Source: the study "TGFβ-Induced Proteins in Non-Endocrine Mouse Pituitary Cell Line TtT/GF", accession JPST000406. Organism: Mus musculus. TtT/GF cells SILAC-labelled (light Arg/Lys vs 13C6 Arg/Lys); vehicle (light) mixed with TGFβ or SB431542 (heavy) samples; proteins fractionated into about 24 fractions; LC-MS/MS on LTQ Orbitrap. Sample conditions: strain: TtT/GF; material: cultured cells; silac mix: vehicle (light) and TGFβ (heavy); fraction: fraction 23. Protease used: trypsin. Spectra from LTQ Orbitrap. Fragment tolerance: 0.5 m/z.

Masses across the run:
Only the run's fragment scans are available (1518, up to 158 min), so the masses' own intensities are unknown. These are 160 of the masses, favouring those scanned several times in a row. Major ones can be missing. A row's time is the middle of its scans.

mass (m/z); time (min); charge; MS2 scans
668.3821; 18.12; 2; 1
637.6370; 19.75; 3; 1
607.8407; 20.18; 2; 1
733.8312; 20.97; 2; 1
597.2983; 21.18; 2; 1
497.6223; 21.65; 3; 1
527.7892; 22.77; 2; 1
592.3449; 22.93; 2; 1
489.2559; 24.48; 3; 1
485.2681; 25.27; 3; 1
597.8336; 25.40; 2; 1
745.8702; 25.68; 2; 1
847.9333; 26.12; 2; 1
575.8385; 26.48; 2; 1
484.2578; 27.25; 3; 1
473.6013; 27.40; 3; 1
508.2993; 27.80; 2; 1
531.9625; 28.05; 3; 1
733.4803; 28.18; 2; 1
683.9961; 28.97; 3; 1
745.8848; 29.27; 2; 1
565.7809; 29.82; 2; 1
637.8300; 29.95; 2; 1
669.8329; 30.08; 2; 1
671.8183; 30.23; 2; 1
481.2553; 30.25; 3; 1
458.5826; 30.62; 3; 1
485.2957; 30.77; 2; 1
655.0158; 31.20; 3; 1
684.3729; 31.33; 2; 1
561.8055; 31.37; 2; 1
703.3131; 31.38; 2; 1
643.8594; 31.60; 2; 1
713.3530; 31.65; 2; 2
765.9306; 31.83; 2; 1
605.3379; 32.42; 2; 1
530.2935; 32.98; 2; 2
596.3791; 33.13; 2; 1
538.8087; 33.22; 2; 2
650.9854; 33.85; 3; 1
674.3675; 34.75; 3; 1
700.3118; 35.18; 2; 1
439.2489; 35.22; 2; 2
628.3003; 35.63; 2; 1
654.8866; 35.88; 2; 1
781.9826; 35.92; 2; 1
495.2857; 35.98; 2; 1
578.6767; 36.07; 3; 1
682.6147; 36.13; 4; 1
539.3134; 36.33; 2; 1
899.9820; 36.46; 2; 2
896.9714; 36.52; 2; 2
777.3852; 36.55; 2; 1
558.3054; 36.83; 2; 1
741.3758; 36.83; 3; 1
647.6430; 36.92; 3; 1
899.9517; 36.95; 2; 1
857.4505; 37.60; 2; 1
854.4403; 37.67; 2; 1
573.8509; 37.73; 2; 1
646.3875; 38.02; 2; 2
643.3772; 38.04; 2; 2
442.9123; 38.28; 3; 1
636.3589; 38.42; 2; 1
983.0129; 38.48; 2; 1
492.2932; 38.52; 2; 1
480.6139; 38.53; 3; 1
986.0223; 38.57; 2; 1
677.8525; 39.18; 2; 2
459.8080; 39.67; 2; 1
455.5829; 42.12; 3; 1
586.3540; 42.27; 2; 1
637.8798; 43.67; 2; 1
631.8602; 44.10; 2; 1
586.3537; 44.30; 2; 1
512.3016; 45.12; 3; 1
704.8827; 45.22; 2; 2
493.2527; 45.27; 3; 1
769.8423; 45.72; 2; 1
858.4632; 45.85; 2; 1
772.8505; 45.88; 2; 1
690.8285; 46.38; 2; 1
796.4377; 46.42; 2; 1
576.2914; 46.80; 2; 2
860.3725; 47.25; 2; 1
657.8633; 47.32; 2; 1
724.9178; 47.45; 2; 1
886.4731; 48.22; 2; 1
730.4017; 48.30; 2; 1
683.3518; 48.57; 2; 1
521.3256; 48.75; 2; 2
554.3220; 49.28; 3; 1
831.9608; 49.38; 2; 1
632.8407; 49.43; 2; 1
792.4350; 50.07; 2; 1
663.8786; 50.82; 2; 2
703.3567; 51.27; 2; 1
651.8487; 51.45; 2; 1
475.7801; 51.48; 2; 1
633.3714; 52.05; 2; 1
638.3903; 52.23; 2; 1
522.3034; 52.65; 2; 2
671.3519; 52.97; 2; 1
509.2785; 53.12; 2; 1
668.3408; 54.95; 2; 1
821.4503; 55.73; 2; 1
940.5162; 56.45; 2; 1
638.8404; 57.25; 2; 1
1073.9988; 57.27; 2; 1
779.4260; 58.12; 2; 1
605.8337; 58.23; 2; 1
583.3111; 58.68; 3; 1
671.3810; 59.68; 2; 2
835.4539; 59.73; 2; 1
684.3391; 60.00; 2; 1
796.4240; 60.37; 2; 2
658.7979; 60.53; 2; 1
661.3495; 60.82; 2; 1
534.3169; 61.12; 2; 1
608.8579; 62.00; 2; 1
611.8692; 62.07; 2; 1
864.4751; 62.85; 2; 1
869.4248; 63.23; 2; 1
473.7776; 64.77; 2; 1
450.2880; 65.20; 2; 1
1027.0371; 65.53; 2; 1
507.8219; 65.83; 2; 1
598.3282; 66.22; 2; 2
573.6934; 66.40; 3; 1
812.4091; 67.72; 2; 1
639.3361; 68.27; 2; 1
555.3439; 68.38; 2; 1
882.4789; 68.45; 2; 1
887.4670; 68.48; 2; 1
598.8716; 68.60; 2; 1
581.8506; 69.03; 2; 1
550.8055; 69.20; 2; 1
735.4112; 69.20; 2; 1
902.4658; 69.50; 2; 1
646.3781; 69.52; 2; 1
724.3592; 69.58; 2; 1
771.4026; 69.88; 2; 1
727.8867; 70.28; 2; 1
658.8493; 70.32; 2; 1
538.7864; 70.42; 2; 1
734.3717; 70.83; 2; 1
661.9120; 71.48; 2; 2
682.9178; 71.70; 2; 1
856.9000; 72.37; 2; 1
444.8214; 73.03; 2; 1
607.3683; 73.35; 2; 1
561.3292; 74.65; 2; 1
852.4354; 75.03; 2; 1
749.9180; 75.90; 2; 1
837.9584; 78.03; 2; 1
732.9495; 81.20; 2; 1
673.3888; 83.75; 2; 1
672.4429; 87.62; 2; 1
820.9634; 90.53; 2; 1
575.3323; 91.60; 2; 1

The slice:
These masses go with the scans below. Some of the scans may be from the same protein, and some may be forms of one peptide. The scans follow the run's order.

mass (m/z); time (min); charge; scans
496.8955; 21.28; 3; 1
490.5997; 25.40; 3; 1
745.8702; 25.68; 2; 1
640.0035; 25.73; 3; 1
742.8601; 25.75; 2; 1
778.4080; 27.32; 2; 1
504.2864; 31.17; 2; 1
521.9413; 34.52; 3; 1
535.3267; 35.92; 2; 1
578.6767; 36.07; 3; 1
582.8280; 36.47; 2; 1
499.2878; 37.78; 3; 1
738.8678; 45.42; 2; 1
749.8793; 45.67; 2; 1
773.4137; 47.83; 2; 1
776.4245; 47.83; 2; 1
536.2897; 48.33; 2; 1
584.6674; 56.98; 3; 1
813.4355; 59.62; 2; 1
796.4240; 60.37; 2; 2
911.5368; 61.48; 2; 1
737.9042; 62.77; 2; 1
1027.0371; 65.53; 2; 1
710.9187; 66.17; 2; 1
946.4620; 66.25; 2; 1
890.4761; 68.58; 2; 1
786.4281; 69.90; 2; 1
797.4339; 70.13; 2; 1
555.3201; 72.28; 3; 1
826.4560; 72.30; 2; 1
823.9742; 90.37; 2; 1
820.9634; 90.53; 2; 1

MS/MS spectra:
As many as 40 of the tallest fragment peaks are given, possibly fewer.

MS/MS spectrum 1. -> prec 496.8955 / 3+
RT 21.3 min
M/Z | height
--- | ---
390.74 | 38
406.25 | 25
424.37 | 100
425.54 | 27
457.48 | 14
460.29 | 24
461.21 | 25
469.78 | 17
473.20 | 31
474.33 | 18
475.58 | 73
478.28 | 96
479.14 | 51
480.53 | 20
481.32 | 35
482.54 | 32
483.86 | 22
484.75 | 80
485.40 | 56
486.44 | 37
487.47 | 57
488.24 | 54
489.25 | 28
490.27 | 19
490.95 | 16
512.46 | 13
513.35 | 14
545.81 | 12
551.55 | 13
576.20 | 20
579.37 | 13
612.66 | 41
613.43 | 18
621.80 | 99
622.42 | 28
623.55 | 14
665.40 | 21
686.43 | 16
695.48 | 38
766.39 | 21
Assigned peaks:
ion	m/z
y5+	665.40
y6+ +T	766.39
y7++ +F	457.48
y10++ +SQN	621.80
y11++ +M(+15.99)	695.48
b5+	576.20
b8++ +FTN	469.78
precursor-H2O+++	490.95
Putative peptide: VM(+15.99)SQNFTNC(+57.02)HTK(+6.02), probability 0.99

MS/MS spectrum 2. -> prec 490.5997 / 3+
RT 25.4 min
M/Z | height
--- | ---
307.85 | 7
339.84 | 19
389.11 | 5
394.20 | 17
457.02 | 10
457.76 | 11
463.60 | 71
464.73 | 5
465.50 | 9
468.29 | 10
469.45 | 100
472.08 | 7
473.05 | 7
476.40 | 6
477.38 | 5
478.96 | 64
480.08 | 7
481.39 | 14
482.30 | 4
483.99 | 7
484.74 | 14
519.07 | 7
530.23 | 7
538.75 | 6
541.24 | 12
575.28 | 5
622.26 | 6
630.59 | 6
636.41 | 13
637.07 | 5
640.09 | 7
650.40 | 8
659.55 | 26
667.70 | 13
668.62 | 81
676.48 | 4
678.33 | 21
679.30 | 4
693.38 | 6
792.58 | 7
Assigned peaks:
ion	m/z
y4+	394.20
y5+ +M(+15.99)	541.24
y6+ +H	678.33
y6++	339.84
y7++ +V	389.11
y9++ +GT	468.29
y12++ +EIT	640.09
y13++ +G	668.62
b7+	693.38
b8+ +V	792.58
b9++ +H	465.50
b10++ +M(+15.99)	538.75
b13++ or y13-H2O++	659.55
precursor-H2O+++	484.74
y6+ 13C	679.30
Putative peptide: K(+6.02)GEITGTVHM(+15.99)PSGK(+6.02), probability 0.99

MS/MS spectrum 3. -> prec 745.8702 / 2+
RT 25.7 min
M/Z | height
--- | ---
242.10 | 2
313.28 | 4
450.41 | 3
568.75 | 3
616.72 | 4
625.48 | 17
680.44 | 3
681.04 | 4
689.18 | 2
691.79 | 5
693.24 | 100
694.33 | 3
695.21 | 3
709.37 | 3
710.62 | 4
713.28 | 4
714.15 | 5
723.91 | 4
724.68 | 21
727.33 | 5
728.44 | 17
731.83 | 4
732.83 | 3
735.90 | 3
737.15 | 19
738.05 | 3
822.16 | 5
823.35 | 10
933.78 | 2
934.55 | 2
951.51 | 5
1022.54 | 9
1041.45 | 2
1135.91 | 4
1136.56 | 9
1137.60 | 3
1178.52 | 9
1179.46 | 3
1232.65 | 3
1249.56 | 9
Assigned peaks:
ion	m/z
y2+ +C(+57.02)K(+6.02)	313.28
y3+ +H	450.41
y5+ +C(+57.02)V	709.37
y6+ +N	823.35
y7+ +Q	951.51
y8+ +A	1022.54
y9+ +N	1136.56
y9++	568.75
y10+ +I	1249.56
y10++	625.48
b2+ +LQ	242.10
b9+	1041.45
b10+ +H	1178.52
y10-NH3+	1232.65
precursor-H2O++	737.15
y9+ 13C	1137.60
b10+ 13C	1179.46
Putative peptide: LQINAQNC(+57.02)VHC(+57.02)K(+6.02), probability 0.99

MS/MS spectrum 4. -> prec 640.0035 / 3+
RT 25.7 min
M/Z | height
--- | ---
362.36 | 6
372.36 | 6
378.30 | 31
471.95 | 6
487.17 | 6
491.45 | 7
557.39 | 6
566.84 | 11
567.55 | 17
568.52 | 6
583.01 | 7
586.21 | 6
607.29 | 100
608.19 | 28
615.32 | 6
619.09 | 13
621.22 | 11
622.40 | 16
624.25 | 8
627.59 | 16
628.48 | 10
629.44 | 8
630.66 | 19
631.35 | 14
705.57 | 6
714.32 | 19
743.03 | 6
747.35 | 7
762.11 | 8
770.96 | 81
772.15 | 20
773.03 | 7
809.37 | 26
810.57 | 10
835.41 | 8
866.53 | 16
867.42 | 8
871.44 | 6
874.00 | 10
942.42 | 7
Assigned peaks:
ion	m/z
y3+ +PQK(+6.02)	378.30
y4+ +L	491.45
y6+ +QQ	747.35
b4+	487.17
b5+ +Q	615.32
b7+ +QQ	871.44
b8+ +A	942.42
b8++	471.95
b10++ +TQ	586.21
b12++ +QQ	714.32
b13++ +L	770.96
y14-H2O++	835.41
Putative peptide: VMQQQQQATQQQLPQK(+6.02), probability 0.99

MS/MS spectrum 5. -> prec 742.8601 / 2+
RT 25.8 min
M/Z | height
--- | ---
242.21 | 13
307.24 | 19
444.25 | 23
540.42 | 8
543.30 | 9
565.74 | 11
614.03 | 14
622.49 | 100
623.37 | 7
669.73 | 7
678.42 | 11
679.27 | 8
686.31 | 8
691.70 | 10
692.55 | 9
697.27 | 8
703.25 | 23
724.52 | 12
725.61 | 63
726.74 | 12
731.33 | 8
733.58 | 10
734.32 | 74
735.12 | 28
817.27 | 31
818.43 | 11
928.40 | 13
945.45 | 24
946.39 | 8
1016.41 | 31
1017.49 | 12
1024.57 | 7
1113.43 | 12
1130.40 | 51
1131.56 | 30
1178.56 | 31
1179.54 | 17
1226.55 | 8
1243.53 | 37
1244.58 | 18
Against scan 3, this peptide measures about 6.02 Da lighter. Shared peaks include scan 3's b2+ and b10+. Shifted by that mass: scan 3's y2+ to 307.24, y3+ to 444.25, y5+ to 703.25, y6+ to 817.27, y7+ to 945.45.
Assigned peaks:
ion	m/z
y2+ +C(+57.02)K	307.24
y3+ +H	444.25
y4+ +V	543.30
y5+ +C(+57.02)	703.25
y6+ +N	817.27
y7+ +Q	945.45
y8+ +A	1016.41
y9+ +N	1130.40
y9++	565.74
y10+ +I	1243.53
y10++	622.49
b2+ +LQ	242.21
b5+ +INA	540.42
b10+	1178.56
b11++ +C(+57.02)	669.73
y7-NH3+	928.40
y9-NH3+	1113.43
y10-NH3+	1226.55
b9-NH3+	1024.57
y11++ or y5-NH3+	686.31
precursor-H2O++	734.32
y6+ 13C	818.43
y7+ 13C	946.39
y8+ 13C	1017.49
y9+ 13C	1131.56
b10+ 13C	1179.54
y10+ 13C	1244.58
Putative peptide: LQINAQNC(+57.02)VHC(+57.02)K, probability 0.99

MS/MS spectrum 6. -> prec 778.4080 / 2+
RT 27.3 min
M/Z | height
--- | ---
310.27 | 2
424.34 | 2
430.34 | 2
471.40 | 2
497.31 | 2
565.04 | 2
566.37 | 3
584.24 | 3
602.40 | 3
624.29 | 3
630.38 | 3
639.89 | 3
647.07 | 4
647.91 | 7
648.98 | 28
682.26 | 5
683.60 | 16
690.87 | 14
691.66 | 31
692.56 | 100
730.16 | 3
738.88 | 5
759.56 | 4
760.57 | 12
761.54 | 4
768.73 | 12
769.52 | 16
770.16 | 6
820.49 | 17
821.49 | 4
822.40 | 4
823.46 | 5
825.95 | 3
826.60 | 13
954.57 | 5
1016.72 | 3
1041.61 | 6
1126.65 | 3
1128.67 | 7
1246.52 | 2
Assigned peaks:
ion	m/z
b6+	630.38
b9+ +RPA	954.57
b13++	691.66
y5-H2O+	584.24
Putative peptide: SLSGRERPAWPGSR, probability 0.35

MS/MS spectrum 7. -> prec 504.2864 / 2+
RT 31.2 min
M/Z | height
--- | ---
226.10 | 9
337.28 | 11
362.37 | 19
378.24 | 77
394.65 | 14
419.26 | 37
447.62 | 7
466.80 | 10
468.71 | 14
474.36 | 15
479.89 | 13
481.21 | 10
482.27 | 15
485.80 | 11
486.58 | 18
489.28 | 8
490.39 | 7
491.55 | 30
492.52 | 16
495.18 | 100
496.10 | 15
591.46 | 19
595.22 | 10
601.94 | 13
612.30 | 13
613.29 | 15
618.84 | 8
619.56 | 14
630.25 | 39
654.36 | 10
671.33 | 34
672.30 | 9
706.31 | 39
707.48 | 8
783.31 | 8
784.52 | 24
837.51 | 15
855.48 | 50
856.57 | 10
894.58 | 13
Assigned peaks:
ion	m/z
y3+ +PQK(+6.02)	378.24
y4+ +I	491.55
y5+ +Q	619.56
y6+ +S	706.31
y7+ +M	837.51
y7++	419.26
y8+ +G	894.58
y8++	447.62
b6+	630.25
b8+ +PQ	855.48
y4-NH3+	474.36
b6-H2O+	612.30
b6-NH3+	613.29
precursor-H2O++	495.18
y6+ 13C	707.48
b8+ 13C	856.57
Putative peptide: LGMSQIPQK(+6.02), probability 0.99

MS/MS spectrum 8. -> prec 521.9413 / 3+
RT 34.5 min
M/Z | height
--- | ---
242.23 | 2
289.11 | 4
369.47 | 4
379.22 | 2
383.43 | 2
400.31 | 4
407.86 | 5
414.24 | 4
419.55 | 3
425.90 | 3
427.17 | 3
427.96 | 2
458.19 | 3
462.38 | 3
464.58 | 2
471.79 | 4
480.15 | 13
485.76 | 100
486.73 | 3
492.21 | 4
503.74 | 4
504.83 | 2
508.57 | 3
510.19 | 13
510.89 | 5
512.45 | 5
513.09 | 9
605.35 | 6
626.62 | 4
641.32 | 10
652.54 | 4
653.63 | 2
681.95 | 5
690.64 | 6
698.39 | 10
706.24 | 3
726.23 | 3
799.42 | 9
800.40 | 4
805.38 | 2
Assigned peaks:
ion	m/z
y3+ +C(+57.02)TK(+6.02)	414.24
y5+ +NL	641.32
y6+ +G	698.39
y7+ +T	799.42
y7++	400.31
y8++ +C(+57.02)	480.15
b2+ +IQ	242.23
b3+ +H	379.22
b4+ +I	492.21
b5+ +L	605.35
b8++ +C(+57.02)TG	462.38
y4-NH3+ or b9-H2O++	510.19
y7+ 13C	800.40
Putative peptide: IQHILC(+57.02)TGNLC(+57.02)TK(+6.02), probability 0.99

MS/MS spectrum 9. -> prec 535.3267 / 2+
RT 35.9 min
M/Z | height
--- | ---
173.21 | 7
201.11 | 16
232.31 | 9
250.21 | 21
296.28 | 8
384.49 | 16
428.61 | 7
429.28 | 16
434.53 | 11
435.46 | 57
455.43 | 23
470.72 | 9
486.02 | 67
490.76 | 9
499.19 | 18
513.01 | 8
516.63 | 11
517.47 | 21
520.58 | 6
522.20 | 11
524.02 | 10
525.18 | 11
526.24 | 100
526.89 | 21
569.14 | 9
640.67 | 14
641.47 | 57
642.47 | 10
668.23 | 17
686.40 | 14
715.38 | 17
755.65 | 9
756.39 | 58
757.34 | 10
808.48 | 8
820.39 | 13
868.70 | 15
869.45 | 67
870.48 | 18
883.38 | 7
Assigned peaks:
ion	m/z
y2+ +PK(+6.02)	250.21
y3+ +K(+6.02)	384.49
y4+ +A	455.43
y5+ +W	641.47
y6+ +D	756.39
y7+ +L	869.45
y7++	435.46
y8++ +T	486.02
b2+ +VT	201.11
b4+ +LD	429.28
b6+ +WA	686.40
b7+ +K(+6.02)	820.39
y2-H2O+	232.31
b3-H2O+	296.28
b6-H2O+	668.23
a2+	173.21
precursor-H2O++	526.24
y5+ 13C	642.47
y6+ 13C	757.34
y7+ 13C	870.48
Putative peptide: VTLDWAK(+6.02)PK(+6.02), probability 0.99

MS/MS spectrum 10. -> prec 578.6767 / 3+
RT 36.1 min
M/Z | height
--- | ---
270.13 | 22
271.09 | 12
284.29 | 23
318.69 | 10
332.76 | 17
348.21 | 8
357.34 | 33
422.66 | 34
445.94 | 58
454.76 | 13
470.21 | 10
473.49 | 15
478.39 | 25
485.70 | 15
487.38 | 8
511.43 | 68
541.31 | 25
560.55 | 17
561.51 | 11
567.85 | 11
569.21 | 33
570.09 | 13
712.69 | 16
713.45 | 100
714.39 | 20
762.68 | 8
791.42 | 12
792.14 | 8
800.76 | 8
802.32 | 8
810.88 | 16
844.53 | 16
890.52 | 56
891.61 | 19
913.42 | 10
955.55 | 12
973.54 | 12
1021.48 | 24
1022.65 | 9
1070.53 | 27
Assigned peaks:
ion	m/z
y4+	487.38
y6+ +PE	713.45
y6++	357.34
y7+ +M	844.53
y7++	422.66
y8+ +E	973.54
y9+ +P	1070.53
y12+++ +PPP	454.76
y13++ +R(+6.02)	762.68
y14++ +P	810.88
y14+++	541.31
b4+	470.21
b5++ +P	284.29
b6++ +P	332.76
b8+ +PE	890.52
b8++	445.94
b9+ +M	1021.48
b9++	511.43
b14++	791.42
y8-H2O+	955.55
y8-H2O++	478.39
y6+ 13C	714.39
b8+ 13C	891.61
b9+ 13C	1022.65
Putative peptide: LPR(+6.02)PPPPEMPESLK(+6.02)K(+6.02), probability 0.99

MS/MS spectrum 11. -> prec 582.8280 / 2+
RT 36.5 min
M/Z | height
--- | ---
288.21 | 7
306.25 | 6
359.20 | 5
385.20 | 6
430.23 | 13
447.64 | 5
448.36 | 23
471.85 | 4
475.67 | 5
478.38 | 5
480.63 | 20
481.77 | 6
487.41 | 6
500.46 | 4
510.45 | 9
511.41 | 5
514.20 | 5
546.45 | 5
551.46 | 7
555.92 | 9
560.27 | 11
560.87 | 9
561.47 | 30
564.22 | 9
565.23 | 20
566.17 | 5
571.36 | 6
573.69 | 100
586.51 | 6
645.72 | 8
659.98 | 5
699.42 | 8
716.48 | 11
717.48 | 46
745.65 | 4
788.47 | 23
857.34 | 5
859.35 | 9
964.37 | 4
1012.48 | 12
Assigned peaks:
ion	m/z
y5+	561.47
y7+ +GV	717.48
y8+ +A	788.47
y9+ +A	859.35
b3+ +GFT	306.25
b11+	1012.48
b3-H2O+	288.21
b6-H2O+	487.41
b7-H2O+	586.51
b5-H2O+ or y4-H2O+	430.23
y4+ or b5+	448.36
precursor-H2O++	573.69
Putative peptide: GFTAAGVLSAHK(+6.02), probability 0.99

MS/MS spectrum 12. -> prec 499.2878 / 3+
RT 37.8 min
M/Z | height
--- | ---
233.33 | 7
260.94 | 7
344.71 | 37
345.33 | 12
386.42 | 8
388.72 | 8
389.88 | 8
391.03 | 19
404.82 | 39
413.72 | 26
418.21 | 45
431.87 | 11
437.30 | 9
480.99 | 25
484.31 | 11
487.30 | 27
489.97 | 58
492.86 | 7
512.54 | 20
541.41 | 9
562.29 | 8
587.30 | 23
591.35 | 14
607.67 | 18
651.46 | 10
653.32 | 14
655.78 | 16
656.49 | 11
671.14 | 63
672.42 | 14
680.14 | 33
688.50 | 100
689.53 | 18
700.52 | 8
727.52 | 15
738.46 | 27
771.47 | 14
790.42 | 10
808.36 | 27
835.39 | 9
Assigned peaks:
ion	m/z
y3+ +LPR(+6.02)	391.03
y5+ +SL	591.35
y6+ +P	688.50
y6++	344.71
y7++ +H	413.72
y11++	651.46
y12++ +G	680.14
b7+	808.36
b7++	404.82
y4-NH3+	487.30
b6-H2O+	653.32
b6+ or y12-H2O++	671.14
y6+ 13C	689.53
Putative peptide: HGSIIYHPSLLPR(+6.02), probability 0.99

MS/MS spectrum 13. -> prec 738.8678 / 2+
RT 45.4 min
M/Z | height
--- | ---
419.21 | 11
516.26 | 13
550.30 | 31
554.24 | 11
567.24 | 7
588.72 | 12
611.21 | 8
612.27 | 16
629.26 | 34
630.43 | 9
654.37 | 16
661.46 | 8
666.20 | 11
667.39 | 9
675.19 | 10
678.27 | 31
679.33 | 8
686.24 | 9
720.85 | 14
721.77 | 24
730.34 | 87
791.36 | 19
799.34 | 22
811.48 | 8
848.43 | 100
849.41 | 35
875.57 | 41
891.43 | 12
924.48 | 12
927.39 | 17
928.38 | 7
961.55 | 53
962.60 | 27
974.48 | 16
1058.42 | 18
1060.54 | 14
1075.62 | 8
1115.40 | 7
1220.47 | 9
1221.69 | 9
Assigned peaks:
ion	m/z
y4+	419.21
y5+ +M	550.30
y6+ +Q	678.27
y7+ +L	791.36
y8+ +G	848.43
y9+ +I	961.55
y10+ +V	1060.54
y11+ +C(+57.02)	1220.47
b5+	516.26
b6+ +I	629.26
b7+ +G	686.24
b8+ +L	799.34
b9+ +Q	927.39
b10+ +M	1058.42
b11+ +G	1115.40
b6-H2O+	611.21
b6-NH3+	612.27
b6+ 13C	630.43
y6+ 13C	679.33
y8+ 13C	849.41
b9+ 13C	928.38
y9+ 13C	962.60
Putative peptide: AGQC(+57.02)VIGLQMGTNK, probability 0.99

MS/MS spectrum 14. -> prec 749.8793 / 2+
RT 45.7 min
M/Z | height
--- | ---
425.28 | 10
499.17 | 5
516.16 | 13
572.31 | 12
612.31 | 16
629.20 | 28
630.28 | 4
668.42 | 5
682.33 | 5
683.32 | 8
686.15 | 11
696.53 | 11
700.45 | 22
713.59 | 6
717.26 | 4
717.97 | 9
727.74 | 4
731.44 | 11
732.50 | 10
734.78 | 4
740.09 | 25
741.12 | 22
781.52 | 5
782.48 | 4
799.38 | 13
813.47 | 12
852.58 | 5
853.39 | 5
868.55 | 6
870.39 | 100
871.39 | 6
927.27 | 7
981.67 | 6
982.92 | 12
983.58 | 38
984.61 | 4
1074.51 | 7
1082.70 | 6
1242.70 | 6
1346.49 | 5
Relative to scan 13, the neutral mass is about 22.02 Da heavier. The peaks in common include scan 13's b5+, b6+ and b8+. Moved by the same mass: that scan's y5+ to 572.31, y6+ to 700.45, y7+ to 813.47, y8+ to 870.39, y9+ to 983.58.
Assigned peaks:
ion	m/z
y4+	425.28
y5+ +M(+15.99)	572.31
y6+ +Q	700.45
y7+ +L	813.47
y8+ +G	870.39
y9+ +I	983.58
y10+ +V	1082.70
y11+ +C(+57.02)	1242.70
b5+	516.16
b6+ +I	629.20
b8+ +GL	799.38
b10+ +QM(+15.99)	1074.51
b13+ +GTN	1346.49
y6-H2O+	682.33
y6-NH3+	683.32
y8-H2O+	852.58
b5-NH3+	499.17
b6-NH3+	612.31
b7-H2O+	668.42
b8-H2O+	781.52
b7+ or y12++	686.15
b6+ 13C	630.28
y8+ 13C	871.39
y9+ 13C	984.61
Putative peptide: AGQC(+57.02)VIGLQM(+15.99)GTNK(+6.02), probability 0.99

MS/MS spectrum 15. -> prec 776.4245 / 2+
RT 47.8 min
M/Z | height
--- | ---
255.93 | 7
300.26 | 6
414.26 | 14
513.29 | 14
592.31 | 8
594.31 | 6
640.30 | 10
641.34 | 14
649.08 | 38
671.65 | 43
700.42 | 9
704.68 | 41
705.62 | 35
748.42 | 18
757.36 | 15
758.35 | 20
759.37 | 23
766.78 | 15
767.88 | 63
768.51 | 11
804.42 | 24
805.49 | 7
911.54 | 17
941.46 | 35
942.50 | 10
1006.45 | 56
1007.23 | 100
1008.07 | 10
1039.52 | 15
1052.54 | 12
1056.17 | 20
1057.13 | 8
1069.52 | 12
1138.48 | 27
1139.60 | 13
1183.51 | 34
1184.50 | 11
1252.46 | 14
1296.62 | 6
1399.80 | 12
Assigned peaks:
ion	m/z
y2+ +FK(+6.02)	300.26
y3+ +N	414.26
y4+ +V	513.29
y5+ +Q	641.34
y6+ +Y	804.42
y7+ +H	941.46
y8+ +Q	1069.52
y9+ +N	1183.51
y9++	592.31
y10+ +L	1296.62
y10++	649.08
b7+	748.42
b8+ +Y	911.54
b9+ +Q	1039.52
b10+ +V	1138.48
b12+ +NF	1399.80
b12++	700.42
y8-NH3+	1052.54
b6-NH3+	594.31
precursor-H2O++	767.88
y6+ 13C	805.49
y7+ 13C	942.50
b10+ 13C	1139.60
y9+ 13C	1184.50
Putative peptide: AALLNQHYQVNFK(+6.02), probability 0.99

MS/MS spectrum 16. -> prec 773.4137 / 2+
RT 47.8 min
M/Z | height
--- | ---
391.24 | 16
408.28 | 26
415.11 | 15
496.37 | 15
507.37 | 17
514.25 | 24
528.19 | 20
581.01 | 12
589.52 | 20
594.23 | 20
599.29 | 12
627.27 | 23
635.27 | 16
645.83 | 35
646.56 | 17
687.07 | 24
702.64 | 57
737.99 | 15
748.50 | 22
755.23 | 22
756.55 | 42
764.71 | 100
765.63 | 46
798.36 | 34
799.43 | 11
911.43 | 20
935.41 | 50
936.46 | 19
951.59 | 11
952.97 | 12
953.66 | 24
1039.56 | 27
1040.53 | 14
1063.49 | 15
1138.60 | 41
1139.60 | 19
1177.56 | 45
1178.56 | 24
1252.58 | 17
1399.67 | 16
Compared with scan 15, the neutral mass is about 6.02 Da lighter. The peaks in common include scan 15's b7+, b8+, b9+, b10+ and b12+. Shifted by that mass: that scan's y3+ to 408.28, y4+ to 507.37, y5+ to 635.27, y6+ to 798.36, y7+ to 935.41.
Assigned peaks:
ion	m/z
y3+ +NFK	408.28
y4+ +V	507.37
y5+ +Q	635.27
y6+ +Y	798.36
y7+ +H	935.41
y8+ +Q	1063.49
y9+ +N	1177.56
y9++	589.52
y10++ +L	645.83
y11++ +L	702.64
y12++ +A	737.99
b7+	748.50
b8+ +Y	911.43
b9+ +Q	1039.56
b10+ +V	1138.60
b11+ +N	1252.58
b12+ +F	1399.67
b6-NH3+	594.23
precursor-H2O++	764.71
y6+ 13C	799.43
y7+ 13C	936.46
b9+ 13C	1040.53
b10+ 13C	1139.60
y9+ 13C	1178.56
Putative peptide: AALLNQHYQVNFK, probability 0.99

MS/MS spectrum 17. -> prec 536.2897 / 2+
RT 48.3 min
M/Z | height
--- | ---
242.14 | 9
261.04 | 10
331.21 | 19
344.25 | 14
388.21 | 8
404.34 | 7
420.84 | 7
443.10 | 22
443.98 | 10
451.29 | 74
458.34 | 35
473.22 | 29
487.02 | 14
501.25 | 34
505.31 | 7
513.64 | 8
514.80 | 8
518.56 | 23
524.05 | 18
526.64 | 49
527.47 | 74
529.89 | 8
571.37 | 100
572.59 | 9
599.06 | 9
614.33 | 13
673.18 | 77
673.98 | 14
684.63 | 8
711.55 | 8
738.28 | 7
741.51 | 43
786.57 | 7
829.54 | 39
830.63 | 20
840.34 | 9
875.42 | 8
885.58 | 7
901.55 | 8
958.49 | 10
Assigned peaks:
ion	m/z
y2+ +YR(+6.02)	344.25
y3+ +N	458.34
y4+ +L	571.37
y5+ +I	684.63
y6+ +G	741.51
y7+ +C(+57.02)	901.55
y7++	451.29
y8+ +G	958.49
b3+ +LGC(+57.02)	331.21
b4+ +G	388.21
b5+ +I	501.25
b6+ +L	614.33
precursor-H2O++	527.47
Putative peptide: LGC(+57.02)GILNYR(+6.02), probability 0.99

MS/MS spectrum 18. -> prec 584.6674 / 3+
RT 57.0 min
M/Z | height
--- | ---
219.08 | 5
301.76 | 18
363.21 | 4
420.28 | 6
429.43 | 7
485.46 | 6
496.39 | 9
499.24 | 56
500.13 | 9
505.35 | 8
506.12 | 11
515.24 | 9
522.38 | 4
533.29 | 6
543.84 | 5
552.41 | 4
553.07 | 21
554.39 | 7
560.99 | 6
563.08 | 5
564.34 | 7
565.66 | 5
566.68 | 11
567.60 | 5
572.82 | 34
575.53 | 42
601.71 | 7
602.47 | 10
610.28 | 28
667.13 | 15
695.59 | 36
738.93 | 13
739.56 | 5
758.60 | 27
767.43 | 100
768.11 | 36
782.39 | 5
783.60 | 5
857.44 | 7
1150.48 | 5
Assigned peaks:
ion	m/z
y5+	505.35
y6+ +P	602.47
y6++	301.76
y9+ +PGT	857.44
y9++	429.43
y10++ +K(+6.02)	496.39
y11++ +I	553.07
y12++ +D	610.28
y13++ +I	667.13
y14++ +G	695.59
y15++ +S	738.93
y16++ +G	767.43
b2+ +AF	219.08
b4+ +GS	363.21
b5+ +G	420.28
b6+ +I	533.29
b12+	1150.48
b12++	575.53
y11-H2O++	543.84
b6-H2O+	515.24
Putative peptide: AFGSGIDIK(+6.02)PGTPPIGGR(+6.02), probability 0.99

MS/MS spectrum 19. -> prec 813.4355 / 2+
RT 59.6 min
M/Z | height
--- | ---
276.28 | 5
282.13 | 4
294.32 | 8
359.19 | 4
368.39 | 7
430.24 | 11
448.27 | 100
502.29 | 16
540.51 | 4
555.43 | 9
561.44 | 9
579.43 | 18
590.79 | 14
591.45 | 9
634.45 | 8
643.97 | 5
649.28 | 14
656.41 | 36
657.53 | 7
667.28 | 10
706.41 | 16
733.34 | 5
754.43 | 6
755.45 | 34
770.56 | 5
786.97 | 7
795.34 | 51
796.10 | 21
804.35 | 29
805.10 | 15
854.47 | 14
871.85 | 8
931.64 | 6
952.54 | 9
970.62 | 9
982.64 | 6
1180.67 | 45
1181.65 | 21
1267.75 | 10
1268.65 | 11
Assigned peaks:
ion	m/z
y2+ +TR(+6.02)	282.13
y4+ +C(+57.02)L	555.43
y5+ +T	656.41
y6+ +V	755.45
y8+ +QV	982.64
y10+ +PT	1180.67
y10++	590.79
y11+ +S	1267.75
y11++	634.45
y13++ +GS	706.41
b4+	359.19
b10+	970.62
b8-H2O+	754.43
b10-H2O+	952.54
y7+ or b9-NH3+	854.47
precursor-H2O++	804.35
y5+ 13C	657.53
y10+ 13C	1181.65
Putative peptide: LTGSSPTQVVTC(+57.02)LTR(+6.02), probability 0.99

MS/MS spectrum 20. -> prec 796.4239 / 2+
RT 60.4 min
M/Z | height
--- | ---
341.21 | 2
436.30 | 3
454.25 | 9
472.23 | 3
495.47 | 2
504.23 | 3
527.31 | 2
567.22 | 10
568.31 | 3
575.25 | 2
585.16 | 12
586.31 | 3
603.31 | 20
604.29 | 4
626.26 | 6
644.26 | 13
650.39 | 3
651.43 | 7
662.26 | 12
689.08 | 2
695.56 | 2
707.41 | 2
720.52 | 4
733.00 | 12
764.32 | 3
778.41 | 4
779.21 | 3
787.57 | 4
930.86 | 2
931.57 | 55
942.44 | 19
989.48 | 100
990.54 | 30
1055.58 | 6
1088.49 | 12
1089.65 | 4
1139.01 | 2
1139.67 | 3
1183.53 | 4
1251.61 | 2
Assigned peaks:
ion	m/z
y2+ +C(+57.02)R(+6.02)	341.21
y3+ +L	454.25
y5+ +PV	650.39
y6+ +G	707.41
y7+ +G	764.32
y9+ +PQ	989.48
y9++	495.47
y10+ +V	1088.49
y13++ +STL	695.56
b5+	504.23
b6+ +V	603.31
b10+	942.44
b13+ +PVL	1251.61
y3-H2O+	436.30
b6-H2O+	585.16
a6+	575.25
precursor-H2O++	787.57
b6+ 13C	604.29
y9+ 13C	990.54
y10+ 13C	1089.65
Putative peptide: AMSTLVPQGGPVLC(+57.02)R(+6.02), probability 0.99

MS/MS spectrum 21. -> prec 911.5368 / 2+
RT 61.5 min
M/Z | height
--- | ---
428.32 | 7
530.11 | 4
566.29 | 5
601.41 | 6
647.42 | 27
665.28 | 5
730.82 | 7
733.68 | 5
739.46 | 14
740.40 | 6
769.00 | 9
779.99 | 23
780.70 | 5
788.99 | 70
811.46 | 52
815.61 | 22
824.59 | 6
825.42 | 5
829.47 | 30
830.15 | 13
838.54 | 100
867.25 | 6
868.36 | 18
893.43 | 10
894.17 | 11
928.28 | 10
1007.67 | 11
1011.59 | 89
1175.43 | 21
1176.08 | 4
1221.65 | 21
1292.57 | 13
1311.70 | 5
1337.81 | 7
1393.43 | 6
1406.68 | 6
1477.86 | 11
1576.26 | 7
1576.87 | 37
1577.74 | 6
Assigned peaks:
ion	m/z
y6+	601.41
y8+ +PL	811.46
y10+ +PV	1007.67
y13+ +R(+6.02)PA	1337.81
y14++ +Q	733.68
y15++ +A	769.00
b6+	647.42
b8+ +PA	815.61
b10+ +PV	1011.59
b12+ +PL	1221.65
b14+ +AN	1406.68
b15+ +A	1477.86
b15++	739.46
b16+ +V	1576.87
b16++	788.99
b17++ +V	838.54
y9-NH3+	893.43
b16-H2O++	779.99
b17-H2O++	829.47
b16+ 13C	1577.74
Putative peptide: ATLAQR(+6.02)PAPVPLANAVVQ, probability 0.99

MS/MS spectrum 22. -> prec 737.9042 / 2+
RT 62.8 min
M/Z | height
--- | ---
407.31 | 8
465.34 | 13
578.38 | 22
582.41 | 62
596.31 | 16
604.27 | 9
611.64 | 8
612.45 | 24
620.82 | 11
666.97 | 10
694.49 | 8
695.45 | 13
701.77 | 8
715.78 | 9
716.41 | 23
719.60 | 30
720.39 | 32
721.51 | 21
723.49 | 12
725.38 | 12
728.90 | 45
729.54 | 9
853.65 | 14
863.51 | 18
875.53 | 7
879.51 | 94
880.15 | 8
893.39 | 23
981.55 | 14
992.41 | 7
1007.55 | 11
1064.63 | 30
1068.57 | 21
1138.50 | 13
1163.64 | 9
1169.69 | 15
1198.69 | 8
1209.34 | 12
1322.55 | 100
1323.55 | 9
Assigned peaks:
ion	m/z
y4+	465.34
y5+ +F	612.45
y6+ +I	725.38
y7+ +Q	853.65
y8+ +Q	981.55
y9+ +S	1068.57
y10+ +T	1169.69
y11++ +A	620.82
b4+	407.31
b8+	863.51
b10+ +FQ	1138.50
b11+ +A	1209.34
b12+ +I	1322.55
b6-H2O+	604.27
b9-H2O+	992.41
precursor-H2O++	728.90
b12+ 13C	1323.55
Putative peptide: AYATSQQIFQAIK(+6.02), probability 0.99

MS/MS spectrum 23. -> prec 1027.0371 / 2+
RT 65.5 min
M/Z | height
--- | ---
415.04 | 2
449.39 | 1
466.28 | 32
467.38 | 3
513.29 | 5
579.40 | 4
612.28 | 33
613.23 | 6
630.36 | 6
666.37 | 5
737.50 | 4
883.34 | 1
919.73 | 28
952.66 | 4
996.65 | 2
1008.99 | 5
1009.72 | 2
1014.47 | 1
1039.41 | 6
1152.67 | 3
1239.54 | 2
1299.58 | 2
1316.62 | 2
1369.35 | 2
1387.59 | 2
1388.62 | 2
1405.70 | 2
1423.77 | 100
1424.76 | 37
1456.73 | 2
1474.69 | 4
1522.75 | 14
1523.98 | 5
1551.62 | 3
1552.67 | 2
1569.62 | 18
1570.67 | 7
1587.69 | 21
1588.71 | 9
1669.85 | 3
Assigned peaks:
ion	m/z
y4+	466.28
y5+ +L	579.40
y6+ +S	666.37
y7+ +A	737.50
y9+ +SQ	952.66
y10+ +S	1039.41
y11+ +L	1152.67
y14+ +PSS	1423.77
y15+ +V	1522.75
y16+ +F	1669.85
y18++ +PA	919.73
b7+	630.36
b11+	1014.47
b14+ +SSQ	1316.62
b15+ +A	1387.59
b16+ +S	1474.69
b17+ +L	1587.69
y14-H2O+	1405.70
b6-H2O+	513.29
b7-H2O+	612.28
b10-H2O+	883.34
b11-H2O+	996.65
b14-NH3+	1299.58
b16-H2O+	1456.73
b17-H2O+	1569.62
y4+ 13C	467.38
b7-H2O+ 13C	613.23
b15+ 13C	1388.62
y14+ 13C	1424.76
b17-H2O+ 13C	1570.67
b17+ 13C	1588.71
Putative peptide: GGTPAFVPSSLSSQASLPTSR(+6.02), probability 0.99

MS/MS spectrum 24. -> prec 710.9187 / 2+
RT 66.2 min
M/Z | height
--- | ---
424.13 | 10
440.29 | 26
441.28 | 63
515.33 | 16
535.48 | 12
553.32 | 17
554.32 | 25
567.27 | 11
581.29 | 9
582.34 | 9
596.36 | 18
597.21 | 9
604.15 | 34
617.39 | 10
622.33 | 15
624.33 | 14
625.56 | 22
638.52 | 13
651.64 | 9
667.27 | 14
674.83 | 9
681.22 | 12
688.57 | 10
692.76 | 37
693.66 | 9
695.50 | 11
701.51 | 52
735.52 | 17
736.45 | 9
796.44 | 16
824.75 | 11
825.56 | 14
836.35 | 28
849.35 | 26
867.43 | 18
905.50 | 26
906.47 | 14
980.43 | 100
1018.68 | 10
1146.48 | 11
Assigned peaks: no ion series assigned
Putative peptide: unidentified

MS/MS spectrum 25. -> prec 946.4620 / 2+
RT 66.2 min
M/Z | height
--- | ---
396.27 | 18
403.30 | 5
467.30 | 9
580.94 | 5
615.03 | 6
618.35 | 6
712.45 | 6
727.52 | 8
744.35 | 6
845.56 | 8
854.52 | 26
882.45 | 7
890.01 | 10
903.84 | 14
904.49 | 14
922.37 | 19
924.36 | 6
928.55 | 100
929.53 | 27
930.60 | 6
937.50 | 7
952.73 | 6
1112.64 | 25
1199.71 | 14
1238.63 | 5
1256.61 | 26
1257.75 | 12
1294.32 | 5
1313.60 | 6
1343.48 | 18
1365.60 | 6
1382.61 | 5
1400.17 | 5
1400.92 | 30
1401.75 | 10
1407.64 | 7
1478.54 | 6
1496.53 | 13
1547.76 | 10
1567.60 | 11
Assigned peaks:
ion	m/z
y4+	396.27
y5+ +A	467.30
y7+ +FL	727.52
y9+ +PQ	952.73
y10+ +C(+57.02)	1112.64
y11+ +S	1199.71
y12+ +G	1256.61
y13+ +S	1343.48
y14+ +G	1400.92
y15+ +F	1547.76
y16++ +C(+57.02)	854.52
y17++ +A	890.01
b14+	1496.53
b15+ +A	1567.60
y12-H2O+	1238.63
y14-H2O+	1382.61
y16-H2O++	845.56
b6-H2O+	618.35
b9-H2O+	922.37
b13-H2O+	1407.64
b14-H2O+	1478.54
precursor-H2O++	937.50
y12+ 13C	1257.75
y14+ 13C	1401.75
Putative peptide: IAC(+57.02)FGSGSC(+57.02)PQFLAAATK(+6.02), probability 0.99

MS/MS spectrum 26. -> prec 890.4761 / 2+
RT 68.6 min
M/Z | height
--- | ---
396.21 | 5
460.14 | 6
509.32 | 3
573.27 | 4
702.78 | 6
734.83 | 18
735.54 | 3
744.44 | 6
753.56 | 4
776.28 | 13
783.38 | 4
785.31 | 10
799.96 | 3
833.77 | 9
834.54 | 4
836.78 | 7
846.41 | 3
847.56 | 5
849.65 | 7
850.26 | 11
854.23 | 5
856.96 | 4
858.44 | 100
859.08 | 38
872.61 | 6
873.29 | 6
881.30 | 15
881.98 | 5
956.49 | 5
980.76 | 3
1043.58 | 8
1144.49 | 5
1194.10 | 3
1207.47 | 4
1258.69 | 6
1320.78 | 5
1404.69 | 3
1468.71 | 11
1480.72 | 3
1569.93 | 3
Assigned peaks:
ion	m/z
y3+ +C(+57.02)M(+15.99)K(+6.02)	460.14
y4+ +I	573.27
y8+	956.49
y9+ +S	1043.58
y10+ +T	1144.49
y11+ +N	1258.69
y13+ +PL	1468.71
y13++	734.83
y14+ +T	1569.93
y14++	785.31
y15++ +P	833.77
b10+	980.76
b12+ +QV	1207.47
b13+ +I	1320.78
b14+ +C(+57.02)	1480.72
y6-NH3+	783.38
y14-H2O++	776.28
Putative peptide: IPTPLNTSGVQVIC(+57.02)M(+15.99)K(+6.02), probability 0.99

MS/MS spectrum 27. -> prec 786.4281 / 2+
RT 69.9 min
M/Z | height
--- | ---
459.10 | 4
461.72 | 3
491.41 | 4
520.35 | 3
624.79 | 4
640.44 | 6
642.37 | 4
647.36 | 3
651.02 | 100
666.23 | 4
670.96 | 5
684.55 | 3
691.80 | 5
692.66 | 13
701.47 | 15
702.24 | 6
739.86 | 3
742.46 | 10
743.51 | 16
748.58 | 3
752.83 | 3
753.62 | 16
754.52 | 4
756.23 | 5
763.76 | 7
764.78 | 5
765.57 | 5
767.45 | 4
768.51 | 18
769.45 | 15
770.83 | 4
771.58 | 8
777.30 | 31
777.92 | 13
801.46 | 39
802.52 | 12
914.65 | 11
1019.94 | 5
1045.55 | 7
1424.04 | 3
Assigned peaks:
ion	m/z
y9+	801.46
y10+ +L	914.65
y11+ +M	1045.55
y14++ +PTG	651.02
y15++ +T	701.47
b8+	771.58
y15-H2O++	692.66
b7-H2O+	640.44
b8-H2O+	753.62
a8+	743.51
precursor-H2O++	777.30
b8-H2O+ 13C	754.52
y9+ 13C	802.52
Putative peptide: GLTPTGMLPSGVLSGGK, probability 0.90

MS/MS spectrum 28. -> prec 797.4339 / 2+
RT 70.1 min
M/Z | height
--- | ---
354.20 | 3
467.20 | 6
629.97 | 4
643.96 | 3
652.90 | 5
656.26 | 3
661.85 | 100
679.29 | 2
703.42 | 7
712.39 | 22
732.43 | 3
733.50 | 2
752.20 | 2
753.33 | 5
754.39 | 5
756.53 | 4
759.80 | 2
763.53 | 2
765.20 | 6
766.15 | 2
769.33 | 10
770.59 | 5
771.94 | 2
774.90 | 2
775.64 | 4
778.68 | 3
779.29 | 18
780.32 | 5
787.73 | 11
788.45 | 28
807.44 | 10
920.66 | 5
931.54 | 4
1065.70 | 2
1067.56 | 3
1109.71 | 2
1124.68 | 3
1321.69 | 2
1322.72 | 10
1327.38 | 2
Against scan 27, the neutral mass is about 22.01 Da heavier. Moved by the same mass, divided by the ion's charge: scan 27's y11+ to 1067.56, y14++ to 661.85, y15++ to 712.39.
Assigned peaks:
ion	m/z
y4+	354.20
y5+ +L	467.20
y9+	807.44
y10+ +L	920.66
y11+ +M(+15.99)	1067.56
y12+ +G	1124.68
y14+ +PT	1322.72
y14++	661.85
y15++ +T	712.39
b7-H2O+	656.26
b12-H2O+	1109.71
b8-H2O+ or y16++	769.33
precursor-H2O++	788.45
Putative peptide: GLTPTGM(+15.99)LPSGVLSGGK(+6.02), probability 0.99

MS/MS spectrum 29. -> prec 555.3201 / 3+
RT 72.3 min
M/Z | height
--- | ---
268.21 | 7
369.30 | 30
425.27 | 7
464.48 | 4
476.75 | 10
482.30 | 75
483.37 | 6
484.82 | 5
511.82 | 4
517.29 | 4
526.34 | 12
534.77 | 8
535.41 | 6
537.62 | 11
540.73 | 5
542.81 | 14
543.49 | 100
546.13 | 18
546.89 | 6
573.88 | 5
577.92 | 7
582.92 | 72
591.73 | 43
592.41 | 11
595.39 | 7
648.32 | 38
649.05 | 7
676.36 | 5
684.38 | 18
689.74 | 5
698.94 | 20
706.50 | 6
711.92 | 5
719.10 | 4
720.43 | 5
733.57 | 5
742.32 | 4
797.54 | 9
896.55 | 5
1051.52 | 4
Assigned peaks:
ion	m/z
y2+ +SR(+6.02)	268.21
y3+ +T	369.30
y4+ +L	482.30
y5+ +I	595.39
y7+ +TT	797.54
b7+	720.43
b9++ +FT	484.82
b10++ +T	535.41
b11++ +I	591.73
b12++ +L	648.32
b13++ +T	698.94
b8-H2O++	425.27
b10-H2O++	526.34
b11-H2O++	582.92
b14-H2O++	733.57
y4+ 13C	483.37
Putative peptide: K(+6.02)GTDVNVFTTILTSR(+6.02), probability 0.99

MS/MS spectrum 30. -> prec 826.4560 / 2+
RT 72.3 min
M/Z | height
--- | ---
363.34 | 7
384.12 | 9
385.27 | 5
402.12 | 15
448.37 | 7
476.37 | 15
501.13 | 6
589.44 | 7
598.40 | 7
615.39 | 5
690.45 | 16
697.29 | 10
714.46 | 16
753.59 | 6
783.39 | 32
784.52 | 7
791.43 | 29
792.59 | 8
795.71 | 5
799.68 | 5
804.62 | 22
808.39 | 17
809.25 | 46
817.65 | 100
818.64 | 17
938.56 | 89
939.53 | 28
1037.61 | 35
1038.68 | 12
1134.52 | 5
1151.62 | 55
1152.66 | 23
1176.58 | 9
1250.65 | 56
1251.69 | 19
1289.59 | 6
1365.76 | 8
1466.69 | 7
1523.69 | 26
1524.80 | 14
Assigned peaks:
ion	m/z
y3+ +TSR	363.34
y4+ +L	476.37
y5+ +I	589.44
y6+ +T	690.45
y7+ +T	791.43
y8+ +F	938.56
y9+ +V	1037.61
y10+ +N	1151.62
y11+ +V	1250.65
y12+ +D	1365.76
y13+ +T	1466.69
y14+ +G	1523.69
b4+	402.12
b5+ +V	501.13
b6+ +N	615.39
b7+ +V	714.46
b11+	1176.58
b12+ +L	1289.59
y10-NH3+	1134.52
y14-H2O++	753.59
b4-H2O+	384.12
b6-NH3+	598.40
b7-NH3+	697.29
precursor-H2O++	817.65
y7+ 13C	792.59
y8+ 13C	939.53
y9+ 13C	1038.68
y10+ 13C	1152.66
y11+ 13C	1251.69
y14+ 13C	1524.80
Putative peptide: KGTDVNVFTTILTSR, probability 0.99

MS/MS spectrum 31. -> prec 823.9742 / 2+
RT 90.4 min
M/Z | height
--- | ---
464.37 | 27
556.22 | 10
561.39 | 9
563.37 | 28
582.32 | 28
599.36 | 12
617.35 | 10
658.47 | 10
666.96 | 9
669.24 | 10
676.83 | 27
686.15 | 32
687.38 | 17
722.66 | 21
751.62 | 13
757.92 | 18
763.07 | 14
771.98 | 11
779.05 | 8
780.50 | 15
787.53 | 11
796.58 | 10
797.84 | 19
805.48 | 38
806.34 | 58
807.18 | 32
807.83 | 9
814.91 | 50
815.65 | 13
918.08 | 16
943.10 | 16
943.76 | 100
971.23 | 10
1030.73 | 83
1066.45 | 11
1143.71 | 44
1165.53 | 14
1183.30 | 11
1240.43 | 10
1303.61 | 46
Assigned peaks:
ion	m/z
y4+	464.37
y5+ +V	563.37
y9+	943.76
y10+ +S	1030.73
y11+ +L	1143.71
y12+ +C(+57.02)	1303.61
b6+	617.35
y6-H2O+	658.47
b6-H2O+	599.36
b7-H2O+	686.15
b11-H2O+	1066.45
b12-H2O+	1165.53
precursor-H2O++	814.91
Putative peptide: NAGTC(+57.02)LSPAVIVGLLR(+6.02), probability 0.99

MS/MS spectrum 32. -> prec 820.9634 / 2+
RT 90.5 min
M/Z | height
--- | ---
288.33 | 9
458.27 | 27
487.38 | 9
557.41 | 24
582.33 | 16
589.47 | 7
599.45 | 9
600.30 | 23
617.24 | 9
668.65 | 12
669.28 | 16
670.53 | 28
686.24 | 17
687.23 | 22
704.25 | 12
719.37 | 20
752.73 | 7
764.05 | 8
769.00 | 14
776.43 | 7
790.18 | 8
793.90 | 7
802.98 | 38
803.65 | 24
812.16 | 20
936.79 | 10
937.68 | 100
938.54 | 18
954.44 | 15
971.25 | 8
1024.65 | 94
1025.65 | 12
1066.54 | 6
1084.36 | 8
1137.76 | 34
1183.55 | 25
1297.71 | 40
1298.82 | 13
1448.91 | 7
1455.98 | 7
Against scan 31, this peptide measures about 6.02 Da lighter. Recurring here: scan 31's b6+. Moved by the same mass: that scan's y4+ to 458.27, y5+ to 557.41, y9+ to 937.68, y10+ to 1024.65, y11+ to 1137.76.
Assigned peaks:
ion	m/z
y2+ +LR	288.33
y4+ +GL	458.27
y5+ +V	557.41
y6+ +I	670.53
y9+ +PAV	937.68
y10+ +S	1024.65
y11+ +L	1137.76
y12+ +C(+57.02)	1297.71
y14+ +GT	1455.98
y15++ +A	764.05
b6+	617.24
b7+ +S	704.25
b10+ +PAV	971.25
b11+ +I	1084.36
b12+ +V	1183.55
y7-NH3+	752.73
y14-H2O++	719.37
b6-H2O+	599.45
b6-NH3+	600.30
b7-H2O+	686.24
b7-NH3+	687.23
b10-NH3+	954.44
b11-H2O+	1066.54
b15-H2O+	1448.91
a6+	589.47
precursor-H2O++	812.16
y9+ 13C	938.54
y10+ 13C	1025.65
y12+ 13C	1298.82
Putative peptide: NAGTC(+57.02)LSPAVIVGLLR, probability 0.99

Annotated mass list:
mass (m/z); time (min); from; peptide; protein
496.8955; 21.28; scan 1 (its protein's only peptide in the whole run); VM(+15.99)SQNFTNC(+57.02)HTK(+6.02); G3bp1 (rests on one peptide)
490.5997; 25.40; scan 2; K(+6.02)GEITGTVHM(+15.99)PSGK(+6.02); Flnb
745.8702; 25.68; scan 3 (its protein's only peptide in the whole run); LQINAQNC(+57.02)VHC(+57.02)K(+6.02); Etfdh (rests on one peptide)
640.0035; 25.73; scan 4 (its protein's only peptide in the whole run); VMQQQQQATQQQLPQK(+6.02); Sf3a1 (rests on one peptide)
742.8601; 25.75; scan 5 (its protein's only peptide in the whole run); LQINAQNC(+57.02)VHC(+57.02)K; Etfdh (rests on one peptide)
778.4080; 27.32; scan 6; SLSGRERPAWPGSR (only a guess); -
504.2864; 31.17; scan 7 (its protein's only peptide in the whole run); LGMSQIPQK(+6.02); Utrn (rests on one peptide)
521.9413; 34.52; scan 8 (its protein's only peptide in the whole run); IQHILC(+57.02)TGNLC(+57.02)TK(+6.02); Vps29 (rests on one peptide)
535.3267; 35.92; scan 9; VTLDWAK(+6.02)PK(+6.02); Ncl
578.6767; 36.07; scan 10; LPR(+6.02)PPPPEMPESLK(+6.02)K(+6.02); Slc25a3
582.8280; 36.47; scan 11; GFTAAGVLSAHK(+6.02); Pycr2
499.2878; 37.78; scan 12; HGSIIYHPSLLPR(+6.02); Aldh1l2 (or a close relative)
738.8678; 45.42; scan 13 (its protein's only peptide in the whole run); AGQC(+57.02)VIGLQMGTNK; Cnn2 (rests on one peptide)
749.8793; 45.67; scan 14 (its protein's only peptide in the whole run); AGQC(+57.02)VIGLQM(+15.99)GTNK(+6.02); Cnn2 (rests on one peptide)
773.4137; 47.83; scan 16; AALLNQHYQVNFK; Eprs1
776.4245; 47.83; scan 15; AALLNQHYQVNFK(+6.02); Eprs1
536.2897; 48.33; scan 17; LGC(+57.02)GILNYR(+6.02); Pitrm1
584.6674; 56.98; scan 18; AFGSGIDIK(+6.02)PGTPPIGGR(+6.02); Prrc2c
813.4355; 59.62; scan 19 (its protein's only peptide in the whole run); LTGSSPTQVVTC(+57.02)LTR(+6.02); Nisch (rests on one peptide)
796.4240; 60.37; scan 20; AMSTLVPQGGPVLC(+57.02)R(+6.02); Mta2
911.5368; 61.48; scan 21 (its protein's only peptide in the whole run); ATLAQR(+6.02)PAPVPLANAVVQ; Myg1 (rests on one peptide)
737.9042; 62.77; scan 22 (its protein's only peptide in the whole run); AYATSQQIFQAIK(+6.02); Apool (rests on one peptide)
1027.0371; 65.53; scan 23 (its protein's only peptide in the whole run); GGTPAFVPSSLSSQASLPTSR(+6.02); Pdlim2 (rests on one peptide)
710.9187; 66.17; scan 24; unknown; -
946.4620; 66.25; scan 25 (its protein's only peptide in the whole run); IAC(+57.02)FGSGSC(+57.02)PQFLAAATK(+6.02); Birc6 (rests on one peptide)
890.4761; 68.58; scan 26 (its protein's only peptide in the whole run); IPTPLNTSGVQVIC(+57.02)M(+15.99)K(+6.02); Ap2m1 (rests on one peptide)
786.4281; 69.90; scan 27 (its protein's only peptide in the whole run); GLTPTGMLPSGVLSGGK; Ppp3ca (rests on one peptide)
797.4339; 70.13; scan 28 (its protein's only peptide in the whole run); GLTPTGM(+15.99)LPSGVLSGGK(+6.02); Ppp3ca (rests on one peptide)
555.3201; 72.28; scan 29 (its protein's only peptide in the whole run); K(+6.02)GTDVNVFTTILTSR(+6.02); Anxa1 (rests on one peptide)
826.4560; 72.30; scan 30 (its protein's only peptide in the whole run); KGTDVNVFTTILTSR; Anxa1 (rests on one peptide)
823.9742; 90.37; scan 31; NAGTC(+57.02)LSPAVIVGLLR(+6.02); Phgdh
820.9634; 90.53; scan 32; NAGTC(+57.02)LSPAVIVGLLR; Phgdh